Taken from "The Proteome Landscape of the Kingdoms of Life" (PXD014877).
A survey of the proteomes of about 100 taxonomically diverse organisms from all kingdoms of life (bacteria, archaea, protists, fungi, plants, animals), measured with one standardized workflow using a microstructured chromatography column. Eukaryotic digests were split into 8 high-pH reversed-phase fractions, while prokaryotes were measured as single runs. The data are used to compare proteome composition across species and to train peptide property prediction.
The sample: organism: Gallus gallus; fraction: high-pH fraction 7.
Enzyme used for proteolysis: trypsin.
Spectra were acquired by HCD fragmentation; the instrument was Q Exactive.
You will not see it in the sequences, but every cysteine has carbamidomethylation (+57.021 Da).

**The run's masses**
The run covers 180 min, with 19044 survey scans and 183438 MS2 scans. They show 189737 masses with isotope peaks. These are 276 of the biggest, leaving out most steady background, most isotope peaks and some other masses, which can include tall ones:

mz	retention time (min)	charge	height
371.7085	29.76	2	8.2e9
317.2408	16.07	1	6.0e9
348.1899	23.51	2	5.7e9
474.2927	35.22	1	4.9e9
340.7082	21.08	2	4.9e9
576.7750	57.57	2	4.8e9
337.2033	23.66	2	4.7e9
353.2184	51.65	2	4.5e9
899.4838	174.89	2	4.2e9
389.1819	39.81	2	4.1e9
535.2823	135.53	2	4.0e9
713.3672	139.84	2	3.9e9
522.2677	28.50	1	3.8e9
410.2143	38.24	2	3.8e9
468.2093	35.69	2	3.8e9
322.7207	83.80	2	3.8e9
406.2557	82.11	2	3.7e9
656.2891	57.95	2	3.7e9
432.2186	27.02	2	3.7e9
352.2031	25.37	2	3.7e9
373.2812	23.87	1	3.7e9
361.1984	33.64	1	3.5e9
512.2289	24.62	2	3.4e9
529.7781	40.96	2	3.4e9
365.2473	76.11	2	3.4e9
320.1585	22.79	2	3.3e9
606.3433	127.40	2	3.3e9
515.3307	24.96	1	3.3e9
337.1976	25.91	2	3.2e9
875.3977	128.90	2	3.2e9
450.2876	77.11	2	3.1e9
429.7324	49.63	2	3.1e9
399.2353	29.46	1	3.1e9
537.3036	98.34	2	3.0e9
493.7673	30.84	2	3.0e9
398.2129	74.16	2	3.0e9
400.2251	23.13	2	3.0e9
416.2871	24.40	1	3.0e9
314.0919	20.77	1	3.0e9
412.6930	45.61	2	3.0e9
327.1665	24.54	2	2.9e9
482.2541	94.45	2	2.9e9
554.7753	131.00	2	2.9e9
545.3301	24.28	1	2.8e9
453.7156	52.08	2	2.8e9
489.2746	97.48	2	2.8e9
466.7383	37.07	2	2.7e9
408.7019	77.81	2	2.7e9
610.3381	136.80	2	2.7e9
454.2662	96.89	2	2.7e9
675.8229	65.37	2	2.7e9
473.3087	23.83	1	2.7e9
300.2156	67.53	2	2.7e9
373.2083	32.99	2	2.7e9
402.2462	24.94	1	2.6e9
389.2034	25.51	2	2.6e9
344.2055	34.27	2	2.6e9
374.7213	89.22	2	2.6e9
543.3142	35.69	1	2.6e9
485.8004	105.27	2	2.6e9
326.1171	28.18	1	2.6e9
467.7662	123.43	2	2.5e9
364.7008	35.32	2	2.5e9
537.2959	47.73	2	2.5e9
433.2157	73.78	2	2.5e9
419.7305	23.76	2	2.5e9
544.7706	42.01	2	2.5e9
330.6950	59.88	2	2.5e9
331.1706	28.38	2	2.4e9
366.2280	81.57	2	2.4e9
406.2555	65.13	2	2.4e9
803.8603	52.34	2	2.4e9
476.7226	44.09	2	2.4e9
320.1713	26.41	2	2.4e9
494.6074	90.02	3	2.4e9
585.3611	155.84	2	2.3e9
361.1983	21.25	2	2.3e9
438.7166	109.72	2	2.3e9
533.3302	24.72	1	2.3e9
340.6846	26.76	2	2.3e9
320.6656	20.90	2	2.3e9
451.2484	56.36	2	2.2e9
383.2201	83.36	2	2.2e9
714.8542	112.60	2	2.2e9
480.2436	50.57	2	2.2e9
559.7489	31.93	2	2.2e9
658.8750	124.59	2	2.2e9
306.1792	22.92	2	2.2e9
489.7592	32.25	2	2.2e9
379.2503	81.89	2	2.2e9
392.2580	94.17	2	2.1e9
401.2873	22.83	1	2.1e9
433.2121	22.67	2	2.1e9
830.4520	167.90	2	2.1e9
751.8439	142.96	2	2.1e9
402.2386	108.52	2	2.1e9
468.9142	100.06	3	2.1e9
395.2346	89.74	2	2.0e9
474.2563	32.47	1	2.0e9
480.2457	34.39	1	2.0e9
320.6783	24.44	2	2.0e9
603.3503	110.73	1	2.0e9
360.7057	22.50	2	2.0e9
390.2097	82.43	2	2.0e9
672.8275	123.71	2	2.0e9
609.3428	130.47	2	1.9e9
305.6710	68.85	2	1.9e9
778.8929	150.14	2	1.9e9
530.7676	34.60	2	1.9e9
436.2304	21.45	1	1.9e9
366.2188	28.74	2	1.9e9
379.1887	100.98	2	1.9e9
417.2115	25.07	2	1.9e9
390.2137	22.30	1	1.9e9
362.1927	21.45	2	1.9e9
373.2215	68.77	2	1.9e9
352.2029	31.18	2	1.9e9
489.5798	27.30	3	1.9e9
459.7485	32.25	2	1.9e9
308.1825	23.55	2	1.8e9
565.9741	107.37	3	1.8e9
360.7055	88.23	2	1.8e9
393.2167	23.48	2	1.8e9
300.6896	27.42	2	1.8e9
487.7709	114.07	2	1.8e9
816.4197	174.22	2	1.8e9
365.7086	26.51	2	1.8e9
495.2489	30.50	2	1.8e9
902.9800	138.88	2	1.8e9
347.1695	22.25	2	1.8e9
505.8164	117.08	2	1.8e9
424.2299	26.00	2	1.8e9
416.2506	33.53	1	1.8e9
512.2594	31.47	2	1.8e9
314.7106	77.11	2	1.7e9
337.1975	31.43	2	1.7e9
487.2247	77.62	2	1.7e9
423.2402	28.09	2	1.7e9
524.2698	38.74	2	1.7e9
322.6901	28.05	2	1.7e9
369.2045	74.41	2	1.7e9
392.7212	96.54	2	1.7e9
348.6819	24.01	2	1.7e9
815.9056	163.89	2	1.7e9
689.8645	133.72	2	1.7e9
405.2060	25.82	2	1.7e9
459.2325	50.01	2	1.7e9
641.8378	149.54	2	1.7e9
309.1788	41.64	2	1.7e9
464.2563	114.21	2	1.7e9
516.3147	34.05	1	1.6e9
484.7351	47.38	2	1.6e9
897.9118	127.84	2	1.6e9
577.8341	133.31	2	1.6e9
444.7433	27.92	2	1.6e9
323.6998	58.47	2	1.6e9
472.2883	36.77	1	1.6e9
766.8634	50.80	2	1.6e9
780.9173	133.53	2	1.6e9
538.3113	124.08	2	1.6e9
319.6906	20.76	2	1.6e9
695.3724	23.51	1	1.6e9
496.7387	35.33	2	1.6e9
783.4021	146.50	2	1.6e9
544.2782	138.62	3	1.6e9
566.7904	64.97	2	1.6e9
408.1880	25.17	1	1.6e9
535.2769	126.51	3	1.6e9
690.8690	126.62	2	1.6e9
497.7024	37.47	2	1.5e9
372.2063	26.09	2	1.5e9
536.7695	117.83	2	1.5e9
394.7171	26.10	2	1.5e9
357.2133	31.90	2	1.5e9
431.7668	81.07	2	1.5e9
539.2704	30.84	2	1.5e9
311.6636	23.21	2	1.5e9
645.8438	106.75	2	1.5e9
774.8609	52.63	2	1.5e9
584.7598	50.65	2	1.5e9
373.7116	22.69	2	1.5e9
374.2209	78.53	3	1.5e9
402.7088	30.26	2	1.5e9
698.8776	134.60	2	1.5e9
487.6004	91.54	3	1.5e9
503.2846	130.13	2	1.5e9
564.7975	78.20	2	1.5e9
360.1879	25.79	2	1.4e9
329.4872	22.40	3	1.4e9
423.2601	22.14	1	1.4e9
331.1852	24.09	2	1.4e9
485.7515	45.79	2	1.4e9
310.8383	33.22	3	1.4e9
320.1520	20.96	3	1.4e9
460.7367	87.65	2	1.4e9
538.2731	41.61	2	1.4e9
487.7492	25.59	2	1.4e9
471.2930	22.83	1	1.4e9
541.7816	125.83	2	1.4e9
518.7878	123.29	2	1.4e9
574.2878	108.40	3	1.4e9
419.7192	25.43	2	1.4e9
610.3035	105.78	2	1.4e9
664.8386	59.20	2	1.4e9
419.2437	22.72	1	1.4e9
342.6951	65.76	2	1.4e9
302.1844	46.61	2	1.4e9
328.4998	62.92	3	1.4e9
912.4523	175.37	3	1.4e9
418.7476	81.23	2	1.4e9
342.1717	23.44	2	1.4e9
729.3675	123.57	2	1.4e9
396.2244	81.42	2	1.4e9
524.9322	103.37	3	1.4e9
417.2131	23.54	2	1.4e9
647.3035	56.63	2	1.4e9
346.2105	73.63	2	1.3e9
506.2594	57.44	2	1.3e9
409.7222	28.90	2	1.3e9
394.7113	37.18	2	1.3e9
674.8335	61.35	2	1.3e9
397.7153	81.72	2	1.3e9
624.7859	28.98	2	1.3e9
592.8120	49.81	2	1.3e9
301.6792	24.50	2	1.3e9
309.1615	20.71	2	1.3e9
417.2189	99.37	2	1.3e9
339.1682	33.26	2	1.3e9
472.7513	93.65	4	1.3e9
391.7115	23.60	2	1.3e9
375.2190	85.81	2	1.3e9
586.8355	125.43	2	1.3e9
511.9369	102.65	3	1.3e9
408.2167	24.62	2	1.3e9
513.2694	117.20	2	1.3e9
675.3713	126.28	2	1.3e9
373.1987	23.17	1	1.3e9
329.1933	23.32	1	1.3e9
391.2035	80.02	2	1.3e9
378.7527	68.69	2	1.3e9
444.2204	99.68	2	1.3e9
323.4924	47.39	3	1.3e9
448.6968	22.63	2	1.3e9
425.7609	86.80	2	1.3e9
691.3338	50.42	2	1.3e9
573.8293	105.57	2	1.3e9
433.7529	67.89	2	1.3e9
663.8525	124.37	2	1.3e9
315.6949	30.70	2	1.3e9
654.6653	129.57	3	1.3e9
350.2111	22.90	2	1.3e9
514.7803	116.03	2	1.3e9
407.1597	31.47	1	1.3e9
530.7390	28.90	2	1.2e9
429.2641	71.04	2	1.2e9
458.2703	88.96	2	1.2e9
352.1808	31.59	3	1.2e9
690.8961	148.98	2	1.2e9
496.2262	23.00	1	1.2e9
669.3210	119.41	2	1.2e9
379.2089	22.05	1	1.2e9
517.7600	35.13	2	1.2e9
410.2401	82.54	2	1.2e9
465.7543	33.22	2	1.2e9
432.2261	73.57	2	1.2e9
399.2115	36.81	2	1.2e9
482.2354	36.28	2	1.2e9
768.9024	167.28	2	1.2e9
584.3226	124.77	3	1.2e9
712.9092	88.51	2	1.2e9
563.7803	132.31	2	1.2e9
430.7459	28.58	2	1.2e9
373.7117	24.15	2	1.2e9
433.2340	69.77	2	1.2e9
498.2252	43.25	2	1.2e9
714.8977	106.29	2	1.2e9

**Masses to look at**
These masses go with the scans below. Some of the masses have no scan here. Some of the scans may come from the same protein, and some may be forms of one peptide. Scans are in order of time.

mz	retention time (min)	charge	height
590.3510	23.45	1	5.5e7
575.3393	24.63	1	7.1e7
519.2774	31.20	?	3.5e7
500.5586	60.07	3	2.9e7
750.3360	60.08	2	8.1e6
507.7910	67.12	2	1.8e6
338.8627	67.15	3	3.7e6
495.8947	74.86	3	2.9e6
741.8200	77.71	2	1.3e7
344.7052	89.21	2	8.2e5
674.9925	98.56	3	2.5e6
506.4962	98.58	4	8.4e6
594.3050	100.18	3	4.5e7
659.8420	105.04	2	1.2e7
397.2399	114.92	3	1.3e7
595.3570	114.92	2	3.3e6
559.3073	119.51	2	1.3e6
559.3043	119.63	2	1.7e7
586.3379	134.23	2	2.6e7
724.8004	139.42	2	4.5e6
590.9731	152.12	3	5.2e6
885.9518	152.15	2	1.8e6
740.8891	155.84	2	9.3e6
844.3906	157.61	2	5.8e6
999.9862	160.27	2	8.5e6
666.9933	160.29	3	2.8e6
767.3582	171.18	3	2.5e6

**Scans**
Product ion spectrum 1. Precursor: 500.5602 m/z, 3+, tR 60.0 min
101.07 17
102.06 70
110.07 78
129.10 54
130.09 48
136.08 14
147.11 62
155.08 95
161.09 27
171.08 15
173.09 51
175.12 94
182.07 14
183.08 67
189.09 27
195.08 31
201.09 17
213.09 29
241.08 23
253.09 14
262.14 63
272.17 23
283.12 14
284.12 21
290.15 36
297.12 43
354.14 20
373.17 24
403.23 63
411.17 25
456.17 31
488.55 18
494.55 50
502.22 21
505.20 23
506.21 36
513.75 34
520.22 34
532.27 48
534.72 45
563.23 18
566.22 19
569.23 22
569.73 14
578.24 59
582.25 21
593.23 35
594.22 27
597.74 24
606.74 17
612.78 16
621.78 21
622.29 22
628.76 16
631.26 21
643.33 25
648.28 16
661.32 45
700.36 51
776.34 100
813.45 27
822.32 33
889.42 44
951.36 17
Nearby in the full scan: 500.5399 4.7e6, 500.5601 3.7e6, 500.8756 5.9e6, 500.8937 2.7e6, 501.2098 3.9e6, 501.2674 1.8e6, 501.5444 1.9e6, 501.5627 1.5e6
Putative IDs:
- QETDHLDEELDR (99%)
Protein: Aven-like protein (aven, Q70ET0)
What each peak is:
  776.34 y6+
  175.12 y1+
  110.07 H immonium
  102.06 E immonium
  403.23 y3+
  494.55 parent-H2O+++
  532.27 y4+
  661.32 y5+
  889.42 y7+
  297.12 b5-H2O++
  290.15 y2+
  593.23 b5-H2O+
  513.75 y8++
  822.32 b7-NH3+
  456.17 b4-H2O+
  594.22 b5-NH3+
  411.17 b7-H2O++
  241.08 b2-NH3+
  622.29 y10++ isotope
  621.78 y10++
  354.14 int TDH
  951.36 b8-NH3+
  101.07 a1+
  612.78 y10-H2O++

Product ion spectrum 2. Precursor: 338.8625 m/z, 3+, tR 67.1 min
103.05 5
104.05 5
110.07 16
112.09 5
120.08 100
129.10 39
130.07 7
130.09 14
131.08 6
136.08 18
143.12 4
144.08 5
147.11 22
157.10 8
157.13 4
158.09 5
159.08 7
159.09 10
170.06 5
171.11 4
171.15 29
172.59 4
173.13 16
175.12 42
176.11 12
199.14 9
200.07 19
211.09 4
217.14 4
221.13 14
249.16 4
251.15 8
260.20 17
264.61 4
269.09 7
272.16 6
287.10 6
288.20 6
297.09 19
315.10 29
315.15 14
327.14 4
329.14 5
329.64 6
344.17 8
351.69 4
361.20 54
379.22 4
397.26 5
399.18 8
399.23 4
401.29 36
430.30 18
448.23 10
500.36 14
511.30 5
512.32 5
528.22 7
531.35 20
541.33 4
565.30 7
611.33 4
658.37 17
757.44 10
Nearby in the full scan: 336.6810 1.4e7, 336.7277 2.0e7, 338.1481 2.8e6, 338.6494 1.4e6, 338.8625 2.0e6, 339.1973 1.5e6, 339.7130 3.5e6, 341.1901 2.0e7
Putative IDs:
- TGVVFNHLK (99%)
Protein: DNA topoisomerase II binding protein 1 (TOPBP1, A0A1D5P3M9)
What each peak is:
  120.08 F immonium
  129.10 y1-H2O+
  147.11 y1+
  260.20 y2+
  658.37 y5+
  110.07 H immonium
  130.09 y1-NH3+
  757.44 y6+
  399.18 int FNH
  159.08 b2+
  131.08 a2+
  511.30 y4+
  397.26 y3+
  379.22 y6++

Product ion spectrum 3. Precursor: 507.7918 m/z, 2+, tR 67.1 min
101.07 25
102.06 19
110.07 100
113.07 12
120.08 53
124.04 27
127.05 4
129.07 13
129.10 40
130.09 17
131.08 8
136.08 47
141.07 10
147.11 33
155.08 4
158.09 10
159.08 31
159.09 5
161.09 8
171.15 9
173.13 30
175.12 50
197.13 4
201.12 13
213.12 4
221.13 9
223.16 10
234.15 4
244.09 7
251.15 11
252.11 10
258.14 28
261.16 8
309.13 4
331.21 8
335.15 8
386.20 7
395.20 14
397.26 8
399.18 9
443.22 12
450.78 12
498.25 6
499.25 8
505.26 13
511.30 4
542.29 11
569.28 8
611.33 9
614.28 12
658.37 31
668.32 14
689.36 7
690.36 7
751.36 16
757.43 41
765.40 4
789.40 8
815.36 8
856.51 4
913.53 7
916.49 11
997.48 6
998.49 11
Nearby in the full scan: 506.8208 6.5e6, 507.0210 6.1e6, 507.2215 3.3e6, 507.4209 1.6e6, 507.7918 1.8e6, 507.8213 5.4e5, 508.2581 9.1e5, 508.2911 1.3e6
The same neutral mass as scan 2, in a different charge state and at about the same time. Shared peaks include that scan's b2+, y1+, y3+, y4+, y5+ and y6+.
Putative IDs:
- TGVVFNHLK (99%)
Protein: DNA topoisomerase II binding protein 1 (TOPBP1, A0A1D5P3M9)
What each peak is:
  110.07 H immonium
  120.08 F immonium
  757.43 y6+
  129.10 y1-H2O+
  147.11 y1+
  159.08 b2+
  658.37 y5+
  258.14 b3+
  130.09 y1-NH3+
  141.07 b2-H2O+
  399.18 int FNH
  397.26 y3+
  131.08 a2+
  913.53 y8+
  498.25 int VFNH
  856.51 y7+
  511.30 y4+

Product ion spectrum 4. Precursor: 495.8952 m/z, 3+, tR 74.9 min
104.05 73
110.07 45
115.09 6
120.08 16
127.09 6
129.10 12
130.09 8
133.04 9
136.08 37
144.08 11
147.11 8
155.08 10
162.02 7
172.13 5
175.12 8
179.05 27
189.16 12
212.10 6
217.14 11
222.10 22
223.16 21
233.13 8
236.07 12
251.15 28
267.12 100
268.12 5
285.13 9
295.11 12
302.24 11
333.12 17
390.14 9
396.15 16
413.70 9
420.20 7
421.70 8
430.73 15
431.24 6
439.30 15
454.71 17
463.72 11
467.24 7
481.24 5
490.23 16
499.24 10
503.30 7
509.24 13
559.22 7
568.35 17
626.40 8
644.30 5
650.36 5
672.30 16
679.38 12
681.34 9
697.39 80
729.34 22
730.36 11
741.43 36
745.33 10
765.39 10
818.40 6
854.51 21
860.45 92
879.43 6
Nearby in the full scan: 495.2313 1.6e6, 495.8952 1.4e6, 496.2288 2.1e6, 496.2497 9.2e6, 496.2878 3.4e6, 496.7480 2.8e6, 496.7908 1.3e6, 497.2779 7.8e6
Putative IDs:
- FHFAHAAGSAVGPGC (99%)
Protein: Beta-hexosaminidase (RCJMB04_30g17, Q5ZI46)
What each peak is:
  110.07 H immonium
  179.05 y1+
  333.12 y3+
  454.71 b9-H2O++
  490.23 b10-H2O++
  120.08 F immonium
  236.07 y2+
  463.72 b9++
  499.24 b10++
  133.04 C(cam) immonium
  285.13 b2+
  390.14 y4+
  420.20 b8++

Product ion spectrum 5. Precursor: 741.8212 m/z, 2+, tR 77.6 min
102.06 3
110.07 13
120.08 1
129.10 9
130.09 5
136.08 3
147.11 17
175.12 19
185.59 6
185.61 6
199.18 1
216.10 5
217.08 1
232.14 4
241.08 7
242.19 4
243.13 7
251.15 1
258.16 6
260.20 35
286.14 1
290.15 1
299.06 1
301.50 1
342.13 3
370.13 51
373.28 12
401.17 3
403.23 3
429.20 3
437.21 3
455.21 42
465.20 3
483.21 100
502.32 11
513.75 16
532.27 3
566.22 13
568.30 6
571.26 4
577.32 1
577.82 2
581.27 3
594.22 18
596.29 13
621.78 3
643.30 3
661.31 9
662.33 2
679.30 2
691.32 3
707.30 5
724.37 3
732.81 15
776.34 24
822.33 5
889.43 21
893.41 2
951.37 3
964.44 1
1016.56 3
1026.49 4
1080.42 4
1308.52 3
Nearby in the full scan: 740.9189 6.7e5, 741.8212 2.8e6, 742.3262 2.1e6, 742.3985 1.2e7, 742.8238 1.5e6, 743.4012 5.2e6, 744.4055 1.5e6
Against scan 1, the neutral mass is about 17.03 Da lighter. The peaks in common include that scan's y2+, y3+, y4+, y5+, y6+, y7+, y8++ and y10++.
Putative IDs:
- [Gln->pyro-Glu]-QETDHLDEELDR (99%)
Protein: Aven-like protein (aven, Q70ET0)
What each peak is:
  776.34 y6+
  889.43 y7+
  175.12 y1+
  594.22 b5+
  513.75 y8++
  732.81 parent-H2O++
  566.22 a5+
  110.07 H immonium
  661.31 y5+
  241.08 b2+
  707.30 b6+
  822.33 b7+
  1080.42 b9+
  571.26 y9++
  1026.49 y8+
  403.23 y3+
  1308.52 b11+
  532.27 y4+
  643.30 y5-H2O+
  621.78 y10++
  951.37 b8+
  102.06 E immonium
  342.13 b3+
  679.30 a6+
  290.15 y2+

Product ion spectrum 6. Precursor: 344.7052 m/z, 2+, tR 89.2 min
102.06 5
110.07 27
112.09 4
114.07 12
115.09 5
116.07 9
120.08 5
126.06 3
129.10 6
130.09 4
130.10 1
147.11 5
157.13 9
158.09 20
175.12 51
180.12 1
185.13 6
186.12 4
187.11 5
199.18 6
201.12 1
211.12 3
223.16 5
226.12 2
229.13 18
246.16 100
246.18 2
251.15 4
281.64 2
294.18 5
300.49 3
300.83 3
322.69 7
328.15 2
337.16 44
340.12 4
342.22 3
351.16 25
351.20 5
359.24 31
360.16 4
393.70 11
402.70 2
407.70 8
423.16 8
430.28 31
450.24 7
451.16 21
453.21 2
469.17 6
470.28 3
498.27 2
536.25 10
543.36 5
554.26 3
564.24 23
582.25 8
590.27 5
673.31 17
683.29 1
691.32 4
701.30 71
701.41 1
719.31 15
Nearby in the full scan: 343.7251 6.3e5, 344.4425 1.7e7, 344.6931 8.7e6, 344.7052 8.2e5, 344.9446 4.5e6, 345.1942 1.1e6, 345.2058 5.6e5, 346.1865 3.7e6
Putative IDs: not identified

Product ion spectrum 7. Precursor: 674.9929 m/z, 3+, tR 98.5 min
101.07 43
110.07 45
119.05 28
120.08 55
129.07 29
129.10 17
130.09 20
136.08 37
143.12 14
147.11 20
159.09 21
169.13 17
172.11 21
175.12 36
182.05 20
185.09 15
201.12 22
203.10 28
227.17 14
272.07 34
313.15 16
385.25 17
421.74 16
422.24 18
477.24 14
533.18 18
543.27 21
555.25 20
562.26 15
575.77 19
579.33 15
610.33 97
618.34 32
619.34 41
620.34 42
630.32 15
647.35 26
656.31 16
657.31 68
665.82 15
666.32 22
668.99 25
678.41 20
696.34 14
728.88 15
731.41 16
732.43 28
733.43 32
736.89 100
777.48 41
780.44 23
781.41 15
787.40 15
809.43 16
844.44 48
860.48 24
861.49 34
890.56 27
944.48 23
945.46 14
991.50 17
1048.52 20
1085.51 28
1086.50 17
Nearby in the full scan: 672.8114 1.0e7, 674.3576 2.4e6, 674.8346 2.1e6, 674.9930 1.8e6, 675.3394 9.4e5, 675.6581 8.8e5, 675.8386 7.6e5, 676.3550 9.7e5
Putative IDs:
- QCFDPSCTHIVVGHPLR (90%)
Protein: DNA topoisomerase II binding protein 1 (TOPBP1, A0A1D5P3M9)
What each peak is:
  736.89 y13++
  120.08 F immonium
  110.07 H immonium
  101.07 a1+
  777.48 y7+
  175.12 y1+
  272.07 b2-NH3+
  890.56 y8+
  668.99 parent-H2O+++
  678.41 y6+
  533.18 b4-H2O+
  385.25 y3+
  579.33 y5+

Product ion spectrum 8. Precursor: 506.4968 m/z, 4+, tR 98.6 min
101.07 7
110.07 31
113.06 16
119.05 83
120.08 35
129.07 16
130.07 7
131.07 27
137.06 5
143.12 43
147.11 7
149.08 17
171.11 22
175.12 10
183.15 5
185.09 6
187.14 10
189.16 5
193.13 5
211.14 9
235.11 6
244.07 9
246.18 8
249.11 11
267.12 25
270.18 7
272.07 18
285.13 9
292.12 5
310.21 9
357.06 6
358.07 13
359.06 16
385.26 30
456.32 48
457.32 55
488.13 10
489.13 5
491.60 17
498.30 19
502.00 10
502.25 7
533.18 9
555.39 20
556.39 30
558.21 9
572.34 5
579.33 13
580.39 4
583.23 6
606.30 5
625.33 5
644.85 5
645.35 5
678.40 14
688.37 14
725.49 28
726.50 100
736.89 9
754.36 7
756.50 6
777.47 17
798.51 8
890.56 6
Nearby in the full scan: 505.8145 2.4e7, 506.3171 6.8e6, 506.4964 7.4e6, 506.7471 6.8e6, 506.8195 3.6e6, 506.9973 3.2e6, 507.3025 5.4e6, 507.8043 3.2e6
The same neutral mass as scan 7, in a different charge state and at about the same time. Shared peaks include scan 7's y1+, y3+, y6+, y7+, y8+ and y13++.
Putative IDs:
- QCFDPSCTHIVVGHPLR (99%)
Protein: DNA topoisomerase II binding protein 1 (TOPBP1, A0A1D5P3M9)
What each peak is:
  120.08 F immonium
  110.07 H immonium
  385.26 y3+
  272.07 b2-NH3+
  777.47 y7+
  491.60 y13+++
  678.40 y6+
  688.37 y12++
  175.12 y1+
  502.00 parent-H2O++++
  736.89 y13++
  533.18 b4-H2O+
  558.21 b9-H2O++
  101.07 a1+
  502.25 parent-H2O++++ isotope
  890.56 y8+
  583.23 int PSCTH
  645.35 y11++ isotope
  644.85 y11++
  193.13 y3++

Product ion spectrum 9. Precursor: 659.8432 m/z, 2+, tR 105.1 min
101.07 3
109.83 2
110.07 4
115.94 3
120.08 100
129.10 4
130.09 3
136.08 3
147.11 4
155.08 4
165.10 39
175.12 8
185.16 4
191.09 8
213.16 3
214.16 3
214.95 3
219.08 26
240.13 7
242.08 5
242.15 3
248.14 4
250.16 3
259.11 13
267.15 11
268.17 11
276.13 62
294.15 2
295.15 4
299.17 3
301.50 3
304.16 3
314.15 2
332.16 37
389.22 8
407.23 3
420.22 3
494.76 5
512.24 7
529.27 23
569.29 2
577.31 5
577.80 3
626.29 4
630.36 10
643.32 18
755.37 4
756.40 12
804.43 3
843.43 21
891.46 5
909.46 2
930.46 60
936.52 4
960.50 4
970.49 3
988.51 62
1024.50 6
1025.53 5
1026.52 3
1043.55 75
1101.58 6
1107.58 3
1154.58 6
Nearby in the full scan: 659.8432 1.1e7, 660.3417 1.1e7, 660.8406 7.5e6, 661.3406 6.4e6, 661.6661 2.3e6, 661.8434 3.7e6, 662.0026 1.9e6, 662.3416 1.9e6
Putative IDs:
- FQLSSLNPQER (99%)
Protein: DNA topoisomerase II binding protein 1 (TOPBP1, A0A1D5P3M9)
What each peak is:
  120.08 F immonium
  1043.55 y9+
  276.13 b2+
  930.46 y8+
  529.27 y4+
  843.43 y7+
  643.32 y5+
  259.11 b2-NH3+
  756.40 y6+
  175.12 y1+
  389.22 b3+
  512.24 y4-NH3+
  1154.58 y10-NH3+
  577.31 y10-H2O++
  248.14 a2+
  626.29 y5-NH3+
  577.80 y10-NH3++
  242.15 int QL
  101.07 Q immonium
  1026.52 y9-NH3+
  214.16 int QL-CO
  304.16 y2+
Further peaks fit a co-eluting peptide: M[Oxidation]ALPSSSPLWSK (2+), giving y1+ 147.11, b2+ 219.08, b3+ 332.16, y3+ 420.22, y5+ 630.36, y7+ 804.43, y8+ 891.46, y9+ 988.51

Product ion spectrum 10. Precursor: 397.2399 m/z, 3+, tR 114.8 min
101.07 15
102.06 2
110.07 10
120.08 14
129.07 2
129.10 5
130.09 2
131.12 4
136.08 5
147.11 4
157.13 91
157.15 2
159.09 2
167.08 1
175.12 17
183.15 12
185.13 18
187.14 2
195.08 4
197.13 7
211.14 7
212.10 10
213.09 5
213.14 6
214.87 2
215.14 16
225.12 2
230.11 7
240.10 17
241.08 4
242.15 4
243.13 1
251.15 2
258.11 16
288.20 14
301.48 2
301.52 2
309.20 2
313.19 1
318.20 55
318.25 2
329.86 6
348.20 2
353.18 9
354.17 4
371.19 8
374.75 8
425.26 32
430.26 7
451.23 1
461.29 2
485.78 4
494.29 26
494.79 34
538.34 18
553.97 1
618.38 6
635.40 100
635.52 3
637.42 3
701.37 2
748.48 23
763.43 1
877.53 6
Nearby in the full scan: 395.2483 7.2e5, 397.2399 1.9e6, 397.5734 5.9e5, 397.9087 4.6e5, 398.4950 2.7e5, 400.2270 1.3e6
Putative IDs:
- ALQELPLHLR (99%)
Protein: Aven-like protein (aven, Q70ET0)
What each peak is:
  635.40 y5+
  157.13 a2+
  318.20 y5++
  494.79 y8-NH3++
  425.26 y3+
  494.29 y8-H2O++
  748.48 y6+
  538.34 y4+
  185.13 b2+
  175.12 y1+
  240.10 int QE-H2O
  258.11 int QE
  215.14 int EL-CO
  101.07 Q immonium
  288.20 y2+
  183.15 int LP-CO
  110.07 H immonium
  353.18 int LQE-H2O
  371.19 int LQE
  374.75 y6++
  430.26 y7-H2O++
  230.11 int QE-CO
  211.14 int LP
  618.38 y5-NH3+
  213.14 y3++
  877.53 y7+
  242.15 int LQ
  251.15 int LH
  102.06 E immonium
  461.29 int LPLH
  225.12 int EL-H2O
  348.20 int PLH
  313.19 b3+
  243.13 int EL

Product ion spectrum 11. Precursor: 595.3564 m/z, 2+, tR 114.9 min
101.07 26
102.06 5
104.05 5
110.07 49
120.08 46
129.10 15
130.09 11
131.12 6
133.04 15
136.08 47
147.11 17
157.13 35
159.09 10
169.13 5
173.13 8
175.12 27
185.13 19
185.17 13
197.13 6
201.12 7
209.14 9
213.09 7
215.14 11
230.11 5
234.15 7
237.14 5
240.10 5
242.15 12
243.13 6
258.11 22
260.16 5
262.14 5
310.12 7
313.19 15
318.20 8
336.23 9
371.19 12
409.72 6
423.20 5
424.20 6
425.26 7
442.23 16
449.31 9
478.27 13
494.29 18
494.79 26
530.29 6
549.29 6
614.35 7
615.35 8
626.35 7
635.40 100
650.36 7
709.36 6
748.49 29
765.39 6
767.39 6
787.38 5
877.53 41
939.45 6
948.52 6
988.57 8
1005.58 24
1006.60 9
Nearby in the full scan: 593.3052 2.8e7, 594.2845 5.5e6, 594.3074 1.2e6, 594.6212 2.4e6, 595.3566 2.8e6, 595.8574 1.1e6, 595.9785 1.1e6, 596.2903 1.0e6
Same neutral mass as scan 10, at another charge and at about the same time. Shared peaks include that scan's b2+, b3+, y1+, y3+, y5+, y5++, y6+ and y7+.
Putative IDs:
- ALQELPLHLR (99%)
Protein: Aven-like protein (aven, Q70ET0)
What each peak is:
  635.40 y5+
  110.07 H immonium
  877.53 y7+
  157.13 a2+
  748.49 y6+
  175.12 y1+
  101.07 Q immonium
  494.79 y8-NH3++
  1005.58 y8+
  258.11 int QE
  185.13 b2+
  494.29 y8-H2O++
  442.23 b4+
  313.19 b3+
  371.19 int LQE
  242.15 int LQ
  215.14 int EL-CO
  318.20 y5++
  425.26 y3+
  243.13 int EL
  230.11 int QE-CO
  102.06 E immonium
  240.10 int QE-H2O

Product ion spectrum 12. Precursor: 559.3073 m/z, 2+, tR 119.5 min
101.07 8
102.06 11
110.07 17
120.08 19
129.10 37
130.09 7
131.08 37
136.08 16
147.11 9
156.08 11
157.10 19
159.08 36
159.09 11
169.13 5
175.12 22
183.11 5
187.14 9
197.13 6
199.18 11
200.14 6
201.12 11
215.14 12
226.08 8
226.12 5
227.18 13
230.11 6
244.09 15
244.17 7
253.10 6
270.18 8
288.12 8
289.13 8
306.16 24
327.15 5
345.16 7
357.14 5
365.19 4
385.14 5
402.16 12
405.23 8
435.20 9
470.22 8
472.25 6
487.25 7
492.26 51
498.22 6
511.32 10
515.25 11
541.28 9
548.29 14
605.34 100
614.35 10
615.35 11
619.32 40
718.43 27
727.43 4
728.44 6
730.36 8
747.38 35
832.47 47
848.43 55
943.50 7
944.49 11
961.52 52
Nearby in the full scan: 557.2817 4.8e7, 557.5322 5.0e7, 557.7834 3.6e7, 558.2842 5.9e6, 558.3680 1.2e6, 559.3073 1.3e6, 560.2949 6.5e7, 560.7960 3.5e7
Putative IDs:
- GVLTQALEMR (99%)
Protein: DNA topoisomerase II binding protein 1 (TOPBP1, A0A1D5P3M9)
What each peak is:
  848.43 y7+
  961.52 y8+
  619.32 y5+
  129.10 a2+
  747.38 y6+
  306.16 y2+
  175.12 y1+
  157.10 b2+
  548.29 y4+
  944.49 y8-NH3+
  102.06 E immonium
  435.20 y3+
  730.36 y6-NH3+
  270.18 b3+
  289.13 y2-NH3+
  101.07 Q immonium
  472.25 y8-H2O++
  365.19 y6-H2O++
Further peaks fit a co-eluting peptide: SAENILSVMR (2+), giving b2+ 159.08, b3+ 288.12, b4+ 402.16, y3+ 405.23, y4+ 492.26, b5+ 515.25, y5+ 605.34, y6+ 718.43, y7+ 832.47

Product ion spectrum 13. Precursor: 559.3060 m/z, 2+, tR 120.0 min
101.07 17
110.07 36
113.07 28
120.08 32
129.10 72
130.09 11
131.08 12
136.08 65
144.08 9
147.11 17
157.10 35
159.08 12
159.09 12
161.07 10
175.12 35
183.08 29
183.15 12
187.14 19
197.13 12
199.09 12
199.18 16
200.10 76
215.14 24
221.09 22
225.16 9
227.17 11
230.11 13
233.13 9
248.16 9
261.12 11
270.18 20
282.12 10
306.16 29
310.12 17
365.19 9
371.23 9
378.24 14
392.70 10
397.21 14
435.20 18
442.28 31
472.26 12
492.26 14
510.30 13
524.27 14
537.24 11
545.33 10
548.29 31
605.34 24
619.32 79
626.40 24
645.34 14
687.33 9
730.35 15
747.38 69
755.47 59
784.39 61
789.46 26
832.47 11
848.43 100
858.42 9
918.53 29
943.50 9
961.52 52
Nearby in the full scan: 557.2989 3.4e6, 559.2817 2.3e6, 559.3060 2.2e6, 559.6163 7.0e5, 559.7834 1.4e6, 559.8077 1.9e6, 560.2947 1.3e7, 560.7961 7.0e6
Same precursor as scan 12. Recurring here: scan 12's y1+, y2+, y3+, y4+, y5+, y6+, y7+ and y8+.
Putative IDs:
- GVLTQALEMR (99%)
Protein: DNA topoisomerase II binding protein 1 (TOPBP1, A0A1D5P3M9)
What each peak is:
  848.43 y7+
  619.32 y5+
  129.10 a2+
  747.38 y6+
  961.52 y8+
  157.10 b2+
  175.12 y1+
  548.29 y4+
  306.16 y2+
  270.18 b3+
  435.20 y3+
  101.07 Q immonium
  730.35 y6-NH3+
  472.26 y8-H2O++
  371.23 b4+
  365.19 y6-H2O++

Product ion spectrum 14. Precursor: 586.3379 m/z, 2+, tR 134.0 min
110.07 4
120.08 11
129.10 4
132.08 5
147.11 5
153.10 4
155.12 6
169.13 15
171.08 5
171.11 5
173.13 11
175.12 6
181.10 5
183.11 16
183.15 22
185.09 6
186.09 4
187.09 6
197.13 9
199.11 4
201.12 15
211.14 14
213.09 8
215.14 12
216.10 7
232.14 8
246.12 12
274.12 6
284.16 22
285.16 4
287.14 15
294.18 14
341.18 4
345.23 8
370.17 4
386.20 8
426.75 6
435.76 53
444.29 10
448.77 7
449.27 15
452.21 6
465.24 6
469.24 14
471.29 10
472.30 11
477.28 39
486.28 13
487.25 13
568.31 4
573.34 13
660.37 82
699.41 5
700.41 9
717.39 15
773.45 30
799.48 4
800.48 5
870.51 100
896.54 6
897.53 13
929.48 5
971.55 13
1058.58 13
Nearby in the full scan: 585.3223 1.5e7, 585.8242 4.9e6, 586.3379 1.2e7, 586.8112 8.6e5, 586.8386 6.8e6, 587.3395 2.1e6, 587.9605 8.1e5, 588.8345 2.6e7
Putative IDs:
- LSTPLSEVIGR (99%)
Protein: DNA topoisomerase II binding protein 1 (TOPBP1, A0A1D5P3M9)
What each peak is:
  870.51 y8+
  660.37 y6+
  435.76 y8++
  477.28 y9-H2O++
  773.45 y7+
  183.15 int PL-CO
  284.16 b3-H2O+
  183.11 b2-H2O+
  201.12 b2+
  211.14 int PL
  486.28 y9++
  1058.58 y10+
  971.55 y9+
  573.34 y5+
  173.13 a2+
  444.29 y4+
  345.23 y3+
  232.14 y2+
  426.75 y8-H2O++
  175.12 y1+
  171.11 int IG
  181.10 int TP-H2O
  199.11 int TP

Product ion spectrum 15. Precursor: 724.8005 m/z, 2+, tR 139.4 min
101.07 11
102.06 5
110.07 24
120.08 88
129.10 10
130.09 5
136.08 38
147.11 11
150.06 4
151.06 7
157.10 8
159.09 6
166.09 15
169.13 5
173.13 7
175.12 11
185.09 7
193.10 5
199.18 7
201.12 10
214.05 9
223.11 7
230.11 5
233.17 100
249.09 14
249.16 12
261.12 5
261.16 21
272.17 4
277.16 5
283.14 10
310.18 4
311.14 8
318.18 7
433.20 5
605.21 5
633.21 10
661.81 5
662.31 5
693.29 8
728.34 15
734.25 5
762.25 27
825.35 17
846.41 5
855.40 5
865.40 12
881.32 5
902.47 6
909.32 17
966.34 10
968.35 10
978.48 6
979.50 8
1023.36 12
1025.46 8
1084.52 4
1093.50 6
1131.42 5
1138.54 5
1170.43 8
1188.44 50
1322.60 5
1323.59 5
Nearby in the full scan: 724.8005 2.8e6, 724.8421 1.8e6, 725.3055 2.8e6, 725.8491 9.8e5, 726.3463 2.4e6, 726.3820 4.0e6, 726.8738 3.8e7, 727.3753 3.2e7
Putative IDs:
- FIGYCDHEFGGF (99%)
Protein: Beta-hexosaminidase (RCJMB04_30g17, Q5ZI46)
What each peak is:
  233.17 a2+
  120.08 F immonium
  1188.44 y10+
  136.08 Y immonium
  110.07 H immonium
  261.16 b2+
  166.09 y1+
  968.35 y8+
  693.29 y6+
  1170.43 y10-H2O+
  318.18 b3+
  223.11 y2+
  102.06 E immonium
  1131.42 y9+

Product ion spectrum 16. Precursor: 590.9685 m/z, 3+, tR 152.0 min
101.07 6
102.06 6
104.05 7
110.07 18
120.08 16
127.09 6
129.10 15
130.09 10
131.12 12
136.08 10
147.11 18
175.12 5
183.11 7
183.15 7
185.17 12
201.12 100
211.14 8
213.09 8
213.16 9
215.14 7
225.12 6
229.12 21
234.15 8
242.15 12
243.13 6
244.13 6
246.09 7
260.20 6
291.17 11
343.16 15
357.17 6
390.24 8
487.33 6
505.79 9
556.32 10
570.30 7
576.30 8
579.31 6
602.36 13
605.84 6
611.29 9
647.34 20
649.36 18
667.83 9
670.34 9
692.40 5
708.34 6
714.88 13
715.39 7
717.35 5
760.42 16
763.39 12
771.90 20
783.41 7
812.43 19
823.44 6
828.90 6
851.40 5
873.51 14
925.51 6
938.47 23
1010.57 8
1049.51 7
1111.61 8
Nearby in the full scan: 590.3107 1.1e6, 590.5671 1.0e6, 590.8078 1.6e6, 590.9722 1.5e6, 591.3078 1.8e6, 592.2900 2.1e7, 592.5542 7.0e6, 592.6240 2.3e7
Putative IDs:
- DLNMSVTHLIAGEVGSK (90%)
Protein: DNA topoisomerase II binding protein 1 (TOPBP1, A0A1D5P3M9)
What each peak is:
  201.12 a2+
  229.12 b2+
  771.90 y15++
  647.34 y7+
  649.36 y13++
  110.07 H immonium
  147.11 y1+
  760.42 y8+
  129.10 y1-H2O+
  343.16 b3+
  873.51 y9+
  714.88 y14++
  763.39 y15-NH3++
  291.17 y3+
  130.09 y1-NH3+
  505.79 y10++
  576.30 y6+
  1111.61 y11+
  1010.57 y10+
  234.15 y2+
  390.24 y4+
  104.05 M immonium
  246.09 int NM
  605.84 y12++
  244.13 int VGS
  102.06 E immonium
Further peaks fit a co-eluting peptide: LQDMLDGFIK (2+), giving b2+ 242.15, y2+ 260.20, y5+ 579.31, y6+ 692.40, y7+ 823.44, y8+ 938.47

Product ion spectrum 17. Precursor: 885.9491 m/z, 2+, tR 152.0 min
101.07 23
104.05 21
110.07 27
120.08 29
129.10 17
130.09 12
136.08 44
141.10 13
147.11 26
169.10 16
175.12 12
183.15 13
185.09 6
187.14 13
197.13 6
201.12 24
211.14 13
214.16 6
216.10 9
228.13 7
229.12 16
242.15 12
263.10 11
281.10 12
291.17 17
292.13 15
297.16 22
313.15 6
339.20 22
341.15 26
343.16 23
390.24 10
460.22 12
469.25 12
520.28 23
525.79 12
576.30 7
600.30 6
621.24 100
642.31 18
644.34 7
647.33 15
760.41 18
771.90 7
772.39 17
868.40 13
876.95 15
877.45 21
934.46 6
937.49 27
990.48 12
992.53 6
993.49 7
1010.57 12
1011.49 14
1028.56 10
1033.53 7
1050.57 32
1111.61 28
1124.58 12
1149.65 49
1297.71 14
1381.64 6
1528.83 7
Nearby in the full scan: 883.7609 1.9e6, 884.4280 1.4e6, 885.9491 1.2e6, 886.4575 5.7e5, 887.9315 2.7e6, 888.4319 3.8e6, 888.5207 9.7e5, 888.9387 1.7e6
The same neutral mass as scan 16, at another charge and at about the same time. Recurring here: scan 16's y3+, y4+, y6+, y7+, y8+, y10+, y11+ and y15++.
Putative IDs:
- DLNMSVTHLIAGEVGSK (90%)
Protein: DNA topoisomerase II binding protein 1 (TOPBP1, A0A1D5P3M9)
What each peak is:
  1111.61 y11+
  110.07 H immonium
  147.11 y1+
  201.12 a2+
  343.16 b3+
  104.05 M immonium
  877.45 parent-NH3++
  760.41 y8+
  291.17 y3+
  129.10 y1-H2O+
  229.12 b2+
  647.33 y7+
  876.95 parent-H2O++
  1011.49 b9+
  1297.71 y13+
  130.09 y1-NH3+
  1010.57 y10+
  1124.58 b10+
  242.15 int IAG
  390.24 y4+
  993.49 b9-H2O+
  576.30 y6+
  771.90 y15++

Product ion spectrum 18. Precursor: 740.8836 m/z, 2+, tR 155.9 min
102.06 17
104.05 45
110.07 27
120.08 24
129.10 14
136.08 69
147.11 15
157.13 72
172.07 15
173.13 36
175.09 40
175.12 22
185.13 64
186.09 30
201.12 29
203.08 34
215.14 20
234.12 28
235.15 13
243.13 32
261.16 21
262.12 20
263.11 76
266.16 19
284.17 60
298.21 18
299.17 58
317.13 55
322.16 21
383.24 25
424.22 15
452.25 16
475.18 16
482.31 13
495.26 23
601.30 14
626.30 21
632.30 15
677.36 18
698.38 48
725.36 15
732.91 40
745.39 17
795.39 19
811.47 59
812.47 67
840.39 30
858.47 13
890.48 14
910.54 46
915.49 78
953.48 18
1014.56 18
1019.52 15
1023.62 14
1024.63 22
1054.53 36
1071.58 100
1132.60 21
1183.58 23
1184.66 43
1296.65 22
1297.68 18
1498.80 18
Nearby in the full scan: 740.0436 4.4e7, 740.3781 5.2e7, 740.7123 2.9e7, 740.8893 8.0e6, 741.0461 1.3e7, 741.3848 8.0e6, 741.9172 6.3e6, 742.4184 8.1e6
Putative IDs:
- AILETLDVMAYNK (90%)
Protein: Beta-hexosaminidase (RCJMB04_30g17, Q5ZI46)
What each peak is:
  157.13 a2+
  136.08 Y immonium
  185.13 b2+
  104.05 M immonium
  1054.53 y9+
  840.39 y7+
  495.26 y4+
  1183.58 y10+
  1296.65 y11+
  261.16 y2+
  626.30 y5+
  953.48 y8+
  298.21 b3+
  102.06 E immonium
  424.22 y3+
  725.36 y6+
  147.11 y1+
  129.10 y1-H2O+

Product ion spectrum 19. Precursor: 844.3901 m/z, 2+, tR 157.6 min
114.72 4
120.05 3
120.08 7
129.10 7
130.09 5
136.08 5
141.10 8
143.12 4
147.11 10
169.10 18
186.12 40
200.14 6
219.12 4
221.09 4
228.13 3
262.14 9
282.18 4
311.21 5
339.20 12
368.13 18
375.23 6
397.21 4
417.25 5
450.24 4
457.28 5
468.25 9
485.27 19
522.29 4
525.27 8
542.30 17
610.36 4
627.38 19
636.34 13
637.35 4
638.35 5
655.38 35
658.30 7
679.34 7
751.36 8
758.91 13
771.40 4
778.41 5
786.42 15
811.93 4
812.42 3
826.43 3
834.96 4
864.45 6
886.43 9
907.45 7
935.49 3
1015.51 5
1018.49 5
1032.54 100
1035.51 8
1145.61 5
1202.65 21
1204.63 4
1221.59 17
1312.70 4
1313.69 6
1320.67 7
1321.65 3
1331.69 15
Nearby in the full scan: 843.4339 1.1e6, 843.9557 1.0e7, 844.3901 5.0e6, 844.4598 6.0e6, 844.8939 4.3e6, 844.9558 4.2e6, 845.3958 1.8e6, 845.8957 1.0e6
Putative IDs:
- GYM[Oxidation]VWQEVFDNGVK (99%)
Protein: Beta-hexosaminidase (RCJMB04_30g17, Q5ZI46)
What each peak is:
  368.13 b3+
  1221.59 y10+
  147.11 y1+
  1035.51 y9+
  907.45 y8+
  120.08 F immonium
  679.34 y6+
  1320.67 y11+
  129.10 y1-H2O+
  417.25 y4+
  778.41 y7+
  1018.49 y9-NH3+
  130.09 y1-NH3+
  136.08 Y immonium
  221.09 b2+

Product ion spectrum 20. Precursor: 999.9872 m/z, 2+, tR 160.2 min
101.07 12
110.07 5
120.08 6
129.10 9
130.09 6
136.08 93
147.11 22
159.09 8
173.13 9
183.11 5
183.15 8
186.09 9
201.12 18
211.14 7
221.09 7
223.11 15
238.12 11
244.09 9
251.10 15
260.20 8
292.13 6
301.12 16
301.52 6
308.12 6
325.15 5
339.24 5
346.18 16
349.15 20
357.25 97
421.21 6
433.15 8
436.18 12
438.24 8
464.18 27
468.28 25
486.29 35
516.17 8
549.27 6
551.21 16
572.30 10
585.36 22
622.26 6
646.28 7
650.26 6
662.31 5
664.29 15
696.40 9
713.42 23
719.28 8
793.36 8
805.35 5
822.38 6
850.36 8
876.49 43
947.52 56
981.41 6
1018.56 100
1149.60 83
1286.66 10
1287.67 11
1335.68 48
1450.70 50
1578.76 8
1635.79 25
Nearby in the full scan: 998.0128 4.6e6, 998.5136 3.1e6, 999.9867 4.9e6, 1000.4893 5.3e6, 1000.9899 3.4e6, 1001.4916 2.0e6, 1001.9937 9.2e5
Putative IDs:
- ISYGQDWMAAYQVEPLK (99%)
Protein: Beta-hexosaminidase (RCJMB04_30g17, Q5ZI46)
What each peak is:
  1018.56 y9+
  357.25 y3+
  136.08 Y immonium
  1149.60 y10+
  947.52 y8+
  1450.70 y12+
  1335.68 y11+
  876.49 y7+
  486.29 y4+
  464.18 int YGQD
  1635.79 y14+
  468.28 y4-H2O+
  713.42 y6+
  147.11 y1+
  585.36 y5+
  349.15 int YGQ
  201.12 b2+
  301.12 int GQD
  346.18 b3-H2O+
  223.11 int SY-CO
  251.10 int SY
  664.29 b6+
  101.07 Q immonium
  436.18 int SYGQ
  129.10 y1-H2O+
  244.09 int QD
  186.09 int GQ
  173.13 a2+
  696.40 y6-NH3+
  1578.76 y13+
  159.09 W immonium
  183.15 int PL-CO
  260.20 y2+
  433.15 int DWM
  211.14 int PL
  646.28 b6-H2O+
  221.09 int YG
  421.21 b4+
  549.27 b5+
  130.09 y1-NH3+
  292.13 int YQ
  308.12 int SYG
  981.41 b8+
  339.24 y3-H2O+
  183.11 b2-H2O+

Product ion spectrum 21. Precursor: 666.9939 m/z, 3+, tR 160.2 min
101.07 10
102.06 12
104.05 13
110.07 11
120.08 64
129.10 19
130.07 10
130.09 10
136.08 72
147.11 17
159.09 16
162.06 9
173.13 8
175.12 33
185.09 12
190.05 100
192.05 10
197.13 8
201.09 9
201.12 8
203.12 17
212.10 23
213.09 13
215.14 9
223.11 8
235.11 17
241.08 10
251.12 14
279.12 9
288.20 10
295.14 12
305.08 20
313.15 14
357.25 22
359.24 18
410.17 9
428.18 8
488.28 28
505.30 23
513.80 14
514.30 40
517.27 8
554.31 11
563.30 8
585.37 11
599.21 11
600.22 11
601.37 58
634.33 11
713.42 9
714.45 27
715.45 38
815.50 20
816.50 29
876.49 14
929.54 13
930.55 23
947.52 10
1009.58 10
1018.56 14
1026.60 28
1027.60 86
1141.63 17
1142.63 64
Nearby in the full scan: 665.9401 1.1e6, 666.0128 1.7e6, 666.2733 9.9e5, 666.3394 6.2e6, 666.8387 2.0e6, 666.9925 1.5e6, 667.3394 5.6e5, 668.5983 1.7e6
Same neutral mass as scan 20, at another charge and at about the same time. Shared peaks include that scan's b2+, y1+, y3+, y5+, y6+, y7+, y8+ and y9+.
Putative IDs:
- ISYGQDWMAAYQVEPLK (99%)
Protein: Beta-hexosaminidase (RCJMB04_30g17, Q5ZI46)
What each peak is:
  136.08 Y immonium
  357.25 y3+
  129.10 y1-H2O+
  147.11 y1+
  159.09 W immonium
  1018.56 y9+
  876.49 y7+
  104.05 M immonium
  102.06 E immonium
  585.37 y5+
  101.07 Q immonium
  130.09 y1-NH3+
  947.52 y8+
  713.42 y6+
  173.13 a2+
  201.12 b2+

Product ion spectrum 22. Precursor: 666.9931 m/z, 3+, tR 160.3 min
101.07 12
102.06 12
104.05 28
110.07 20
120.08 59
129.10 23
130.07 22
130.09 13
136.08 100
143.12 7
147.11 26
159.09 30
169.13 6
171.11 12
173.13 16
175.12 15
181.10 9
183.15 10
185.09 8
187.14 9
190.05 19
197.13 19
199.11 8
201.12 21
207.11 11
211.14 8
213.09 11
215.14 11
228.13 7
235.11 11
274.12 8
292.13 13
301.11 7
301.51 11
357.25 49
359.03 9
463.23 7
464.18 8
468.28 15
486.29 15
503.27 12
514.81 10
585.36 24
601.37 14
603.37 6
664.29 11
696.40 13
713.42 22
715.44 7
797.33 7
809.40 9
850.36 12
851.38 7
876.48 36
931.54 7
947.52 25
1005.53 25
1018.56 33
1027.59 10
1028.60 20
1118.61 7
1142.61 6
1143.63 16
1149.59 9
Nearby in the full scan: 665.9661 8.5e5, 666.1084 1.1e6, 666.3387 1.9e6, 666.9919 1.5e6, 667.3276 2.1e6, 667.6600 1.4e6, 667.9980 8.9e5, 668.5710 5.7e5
Same neutral mass as scan 20, at another charge and at about the same time. Shared peaks include scan 20's y3+, y4+, y5+, y6+, y7+, y8+, y9+ and y10+.
Putative IDs:
- ISYGQDWMAAYQVEPLK (99%)
Protein: Beta-hexosaminidase (RCJMB04_30g17, Q5ZI46)
What each peak is:
  136.08 Y immonium
  357.25 y3+
  876.48 y7+
  1018.56 y9+
  159.09 W immonium
  104.05 M immonium
  147.11 y1+
  947.52 y8+
  585.36 y5+
  129.10 y1-H2O+
  713.42 y6+
  201.12 b2+
  173.13 a2+
  468.28 y4-H2O+
  486.29 y4+
  292.13 int YQ
  696.40 y6-NH3+
  130.09 y1-NH3+
  101.07 Q immonium
  102.06 E immonium
  207.11 int AY-CO
  235.11 int AY
  183.15 int PL-CO
  1149.59 y10+
  274.12 int MAA
  464.18 int YGQD
  211.14 int PL
  301.11 int GQD
  228.13 int QV

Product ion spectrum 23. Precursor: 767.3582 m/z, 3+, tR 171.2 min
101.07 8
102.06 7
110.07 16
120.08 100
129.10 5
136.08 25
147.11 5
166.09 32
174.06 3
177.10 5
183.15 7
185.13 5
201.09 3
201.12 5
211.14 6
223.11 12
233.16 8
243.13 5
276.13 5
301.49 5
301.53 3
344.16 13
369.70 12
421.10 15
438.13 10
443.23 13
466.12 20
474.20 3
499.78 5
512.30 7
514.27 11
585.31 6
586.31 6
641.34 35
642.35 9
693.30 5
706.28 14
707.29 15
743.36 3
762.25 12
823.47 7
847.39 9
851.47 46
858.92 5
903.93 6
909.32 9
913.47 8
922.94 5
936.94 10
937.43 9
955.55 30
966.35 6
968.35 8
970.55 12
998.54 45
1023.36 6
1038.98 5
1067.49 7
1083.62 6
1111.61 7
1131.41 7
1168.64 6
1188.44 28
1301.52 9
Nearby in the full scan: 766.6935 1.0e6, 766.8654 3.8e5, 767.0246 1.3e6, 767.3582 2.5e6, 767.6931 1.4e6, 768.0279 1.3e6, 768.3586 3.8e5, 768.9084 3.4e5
Putative IDs:
- RGVQAEPLFIGYCDHEFGGF selected as M+1 (99%)
Protein: Beta-hexosaminidase (RCJMB04_30g17, Q5ZI46)
What each peak is:
  120.08 F immonium
  851.47 b8+
  998.54 b9+
  641.34 b6+
  166.09 y1+
  1188.44 y10+
  136.08 Y immonium
  110.07 H immonium
  369.70 b7++
  223.11 y2+
  970.55 a9+
  936.94 b16++
  1301.52 y11+
  101.07 Q immonium
  968.35 y8+
  183.15 int PL-CO
  512.30 b5+
  1111.61 b10+
  1131.41 y9+
  102.06 E immonium
  1067.49 b19++
  823.47 a8+
  1168.64 b11+
  211.14 int PL
  499.78 b9++
  1038.98 b18++
  693.30 y6+
  201.09 int AE

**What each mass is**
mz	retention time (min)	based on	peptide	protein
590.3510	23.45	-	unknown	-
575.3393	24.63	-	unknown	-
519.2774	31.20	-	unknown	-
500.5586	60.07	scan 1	QETDHLDEELDR	aven
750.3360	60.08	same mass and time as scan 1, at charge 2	QETDHLDEELDR	aven
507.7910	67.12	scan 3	TGVVFNHLK	TOPBP1
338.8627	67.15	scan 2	TGVVFNHLK	TOPBP1
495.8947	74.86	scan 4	FHFAHAAGSAVGPGC	Beta-hexosaminidase (Q5ZI46)
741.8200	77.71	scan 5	[Gln->pyro-Glu]-QETDHLDEELDR	aven
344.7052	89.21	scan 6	unknown	-
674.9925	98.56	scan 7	QCFDPSCTHIVVGHPLR	TOPBP1
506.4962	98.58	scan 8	QCFDPSCTHIVVGHPLR	TOPBP1
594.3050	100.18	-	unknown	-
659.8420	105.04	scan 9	FQLSSLNPQER	TOPBP1
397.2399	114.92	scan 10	ALQELPLHLR	aven
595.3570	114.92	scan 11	ALQELPLHLR	aven
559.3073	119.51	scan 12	GVLTQALEMR	TOPBP1
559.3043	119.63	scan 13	GVLTQALEMR	TOPBP1
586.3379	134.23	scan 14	LSTPLSEVIGR	TOPBP1
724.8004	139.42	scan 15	FIGYCDHEFGGF	Beta-hexosaminidase (Q5ZI46)
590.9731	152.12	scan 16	DLNMSVTHLIAGEVGSK	TOPBP1
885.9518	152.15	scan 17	DLNMSVTHLIAGEVGSK	TOPBP1
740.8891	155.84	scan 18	AILETLDVMAYNK	Beta-hexosaminidase (Q5ZI46)
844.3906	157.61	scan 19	GYM[Oxidation]VWQEVFDNGVK	Beta-hexosaminidase (Q5ZI46)
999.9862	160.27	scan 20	ISYGQDWMAAYQVEPLK	Beta-hexosaminidase (Q5ZI46)
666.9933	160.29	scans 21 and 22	ISYGQDWMAAYQVEPLK	Beta-hexosaminidase (Q5ZI46)
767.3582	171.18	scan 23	RGVQAEPLFIGYCDHEFGGF selected as M+1	Beta-hexosaminidase (Q5ZI46)

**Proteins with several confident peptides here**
- Scans 1, 5, 10 and 11: 2 peptides of Aven-like protein (aven, Q70ET0). These scans cover residues 180-189 and 270-281 of its 352 residues.
- Scans 2, 3, 7, 8, 9, 12, 13, 14, 16 and 17: 6 peptides of DNA topoisomerase II binding protein 1 (TOPBP1, A0A1D5P3M9). These scans cover residues 63-71, 137-153, 850-860, 1053-1062, 1266-1276 and 1294-1310 of its 1519 residues.
- Scans 4, 15, 18, 19, 20, 21, 22 and 23: 6 peptides of Beta-hexosaminidase (RCJMB04_30g17, Q5ZI46). These scans cover residues 46-60, 184-196, 368-381, 422-438 and 507-526 of its 526 residues.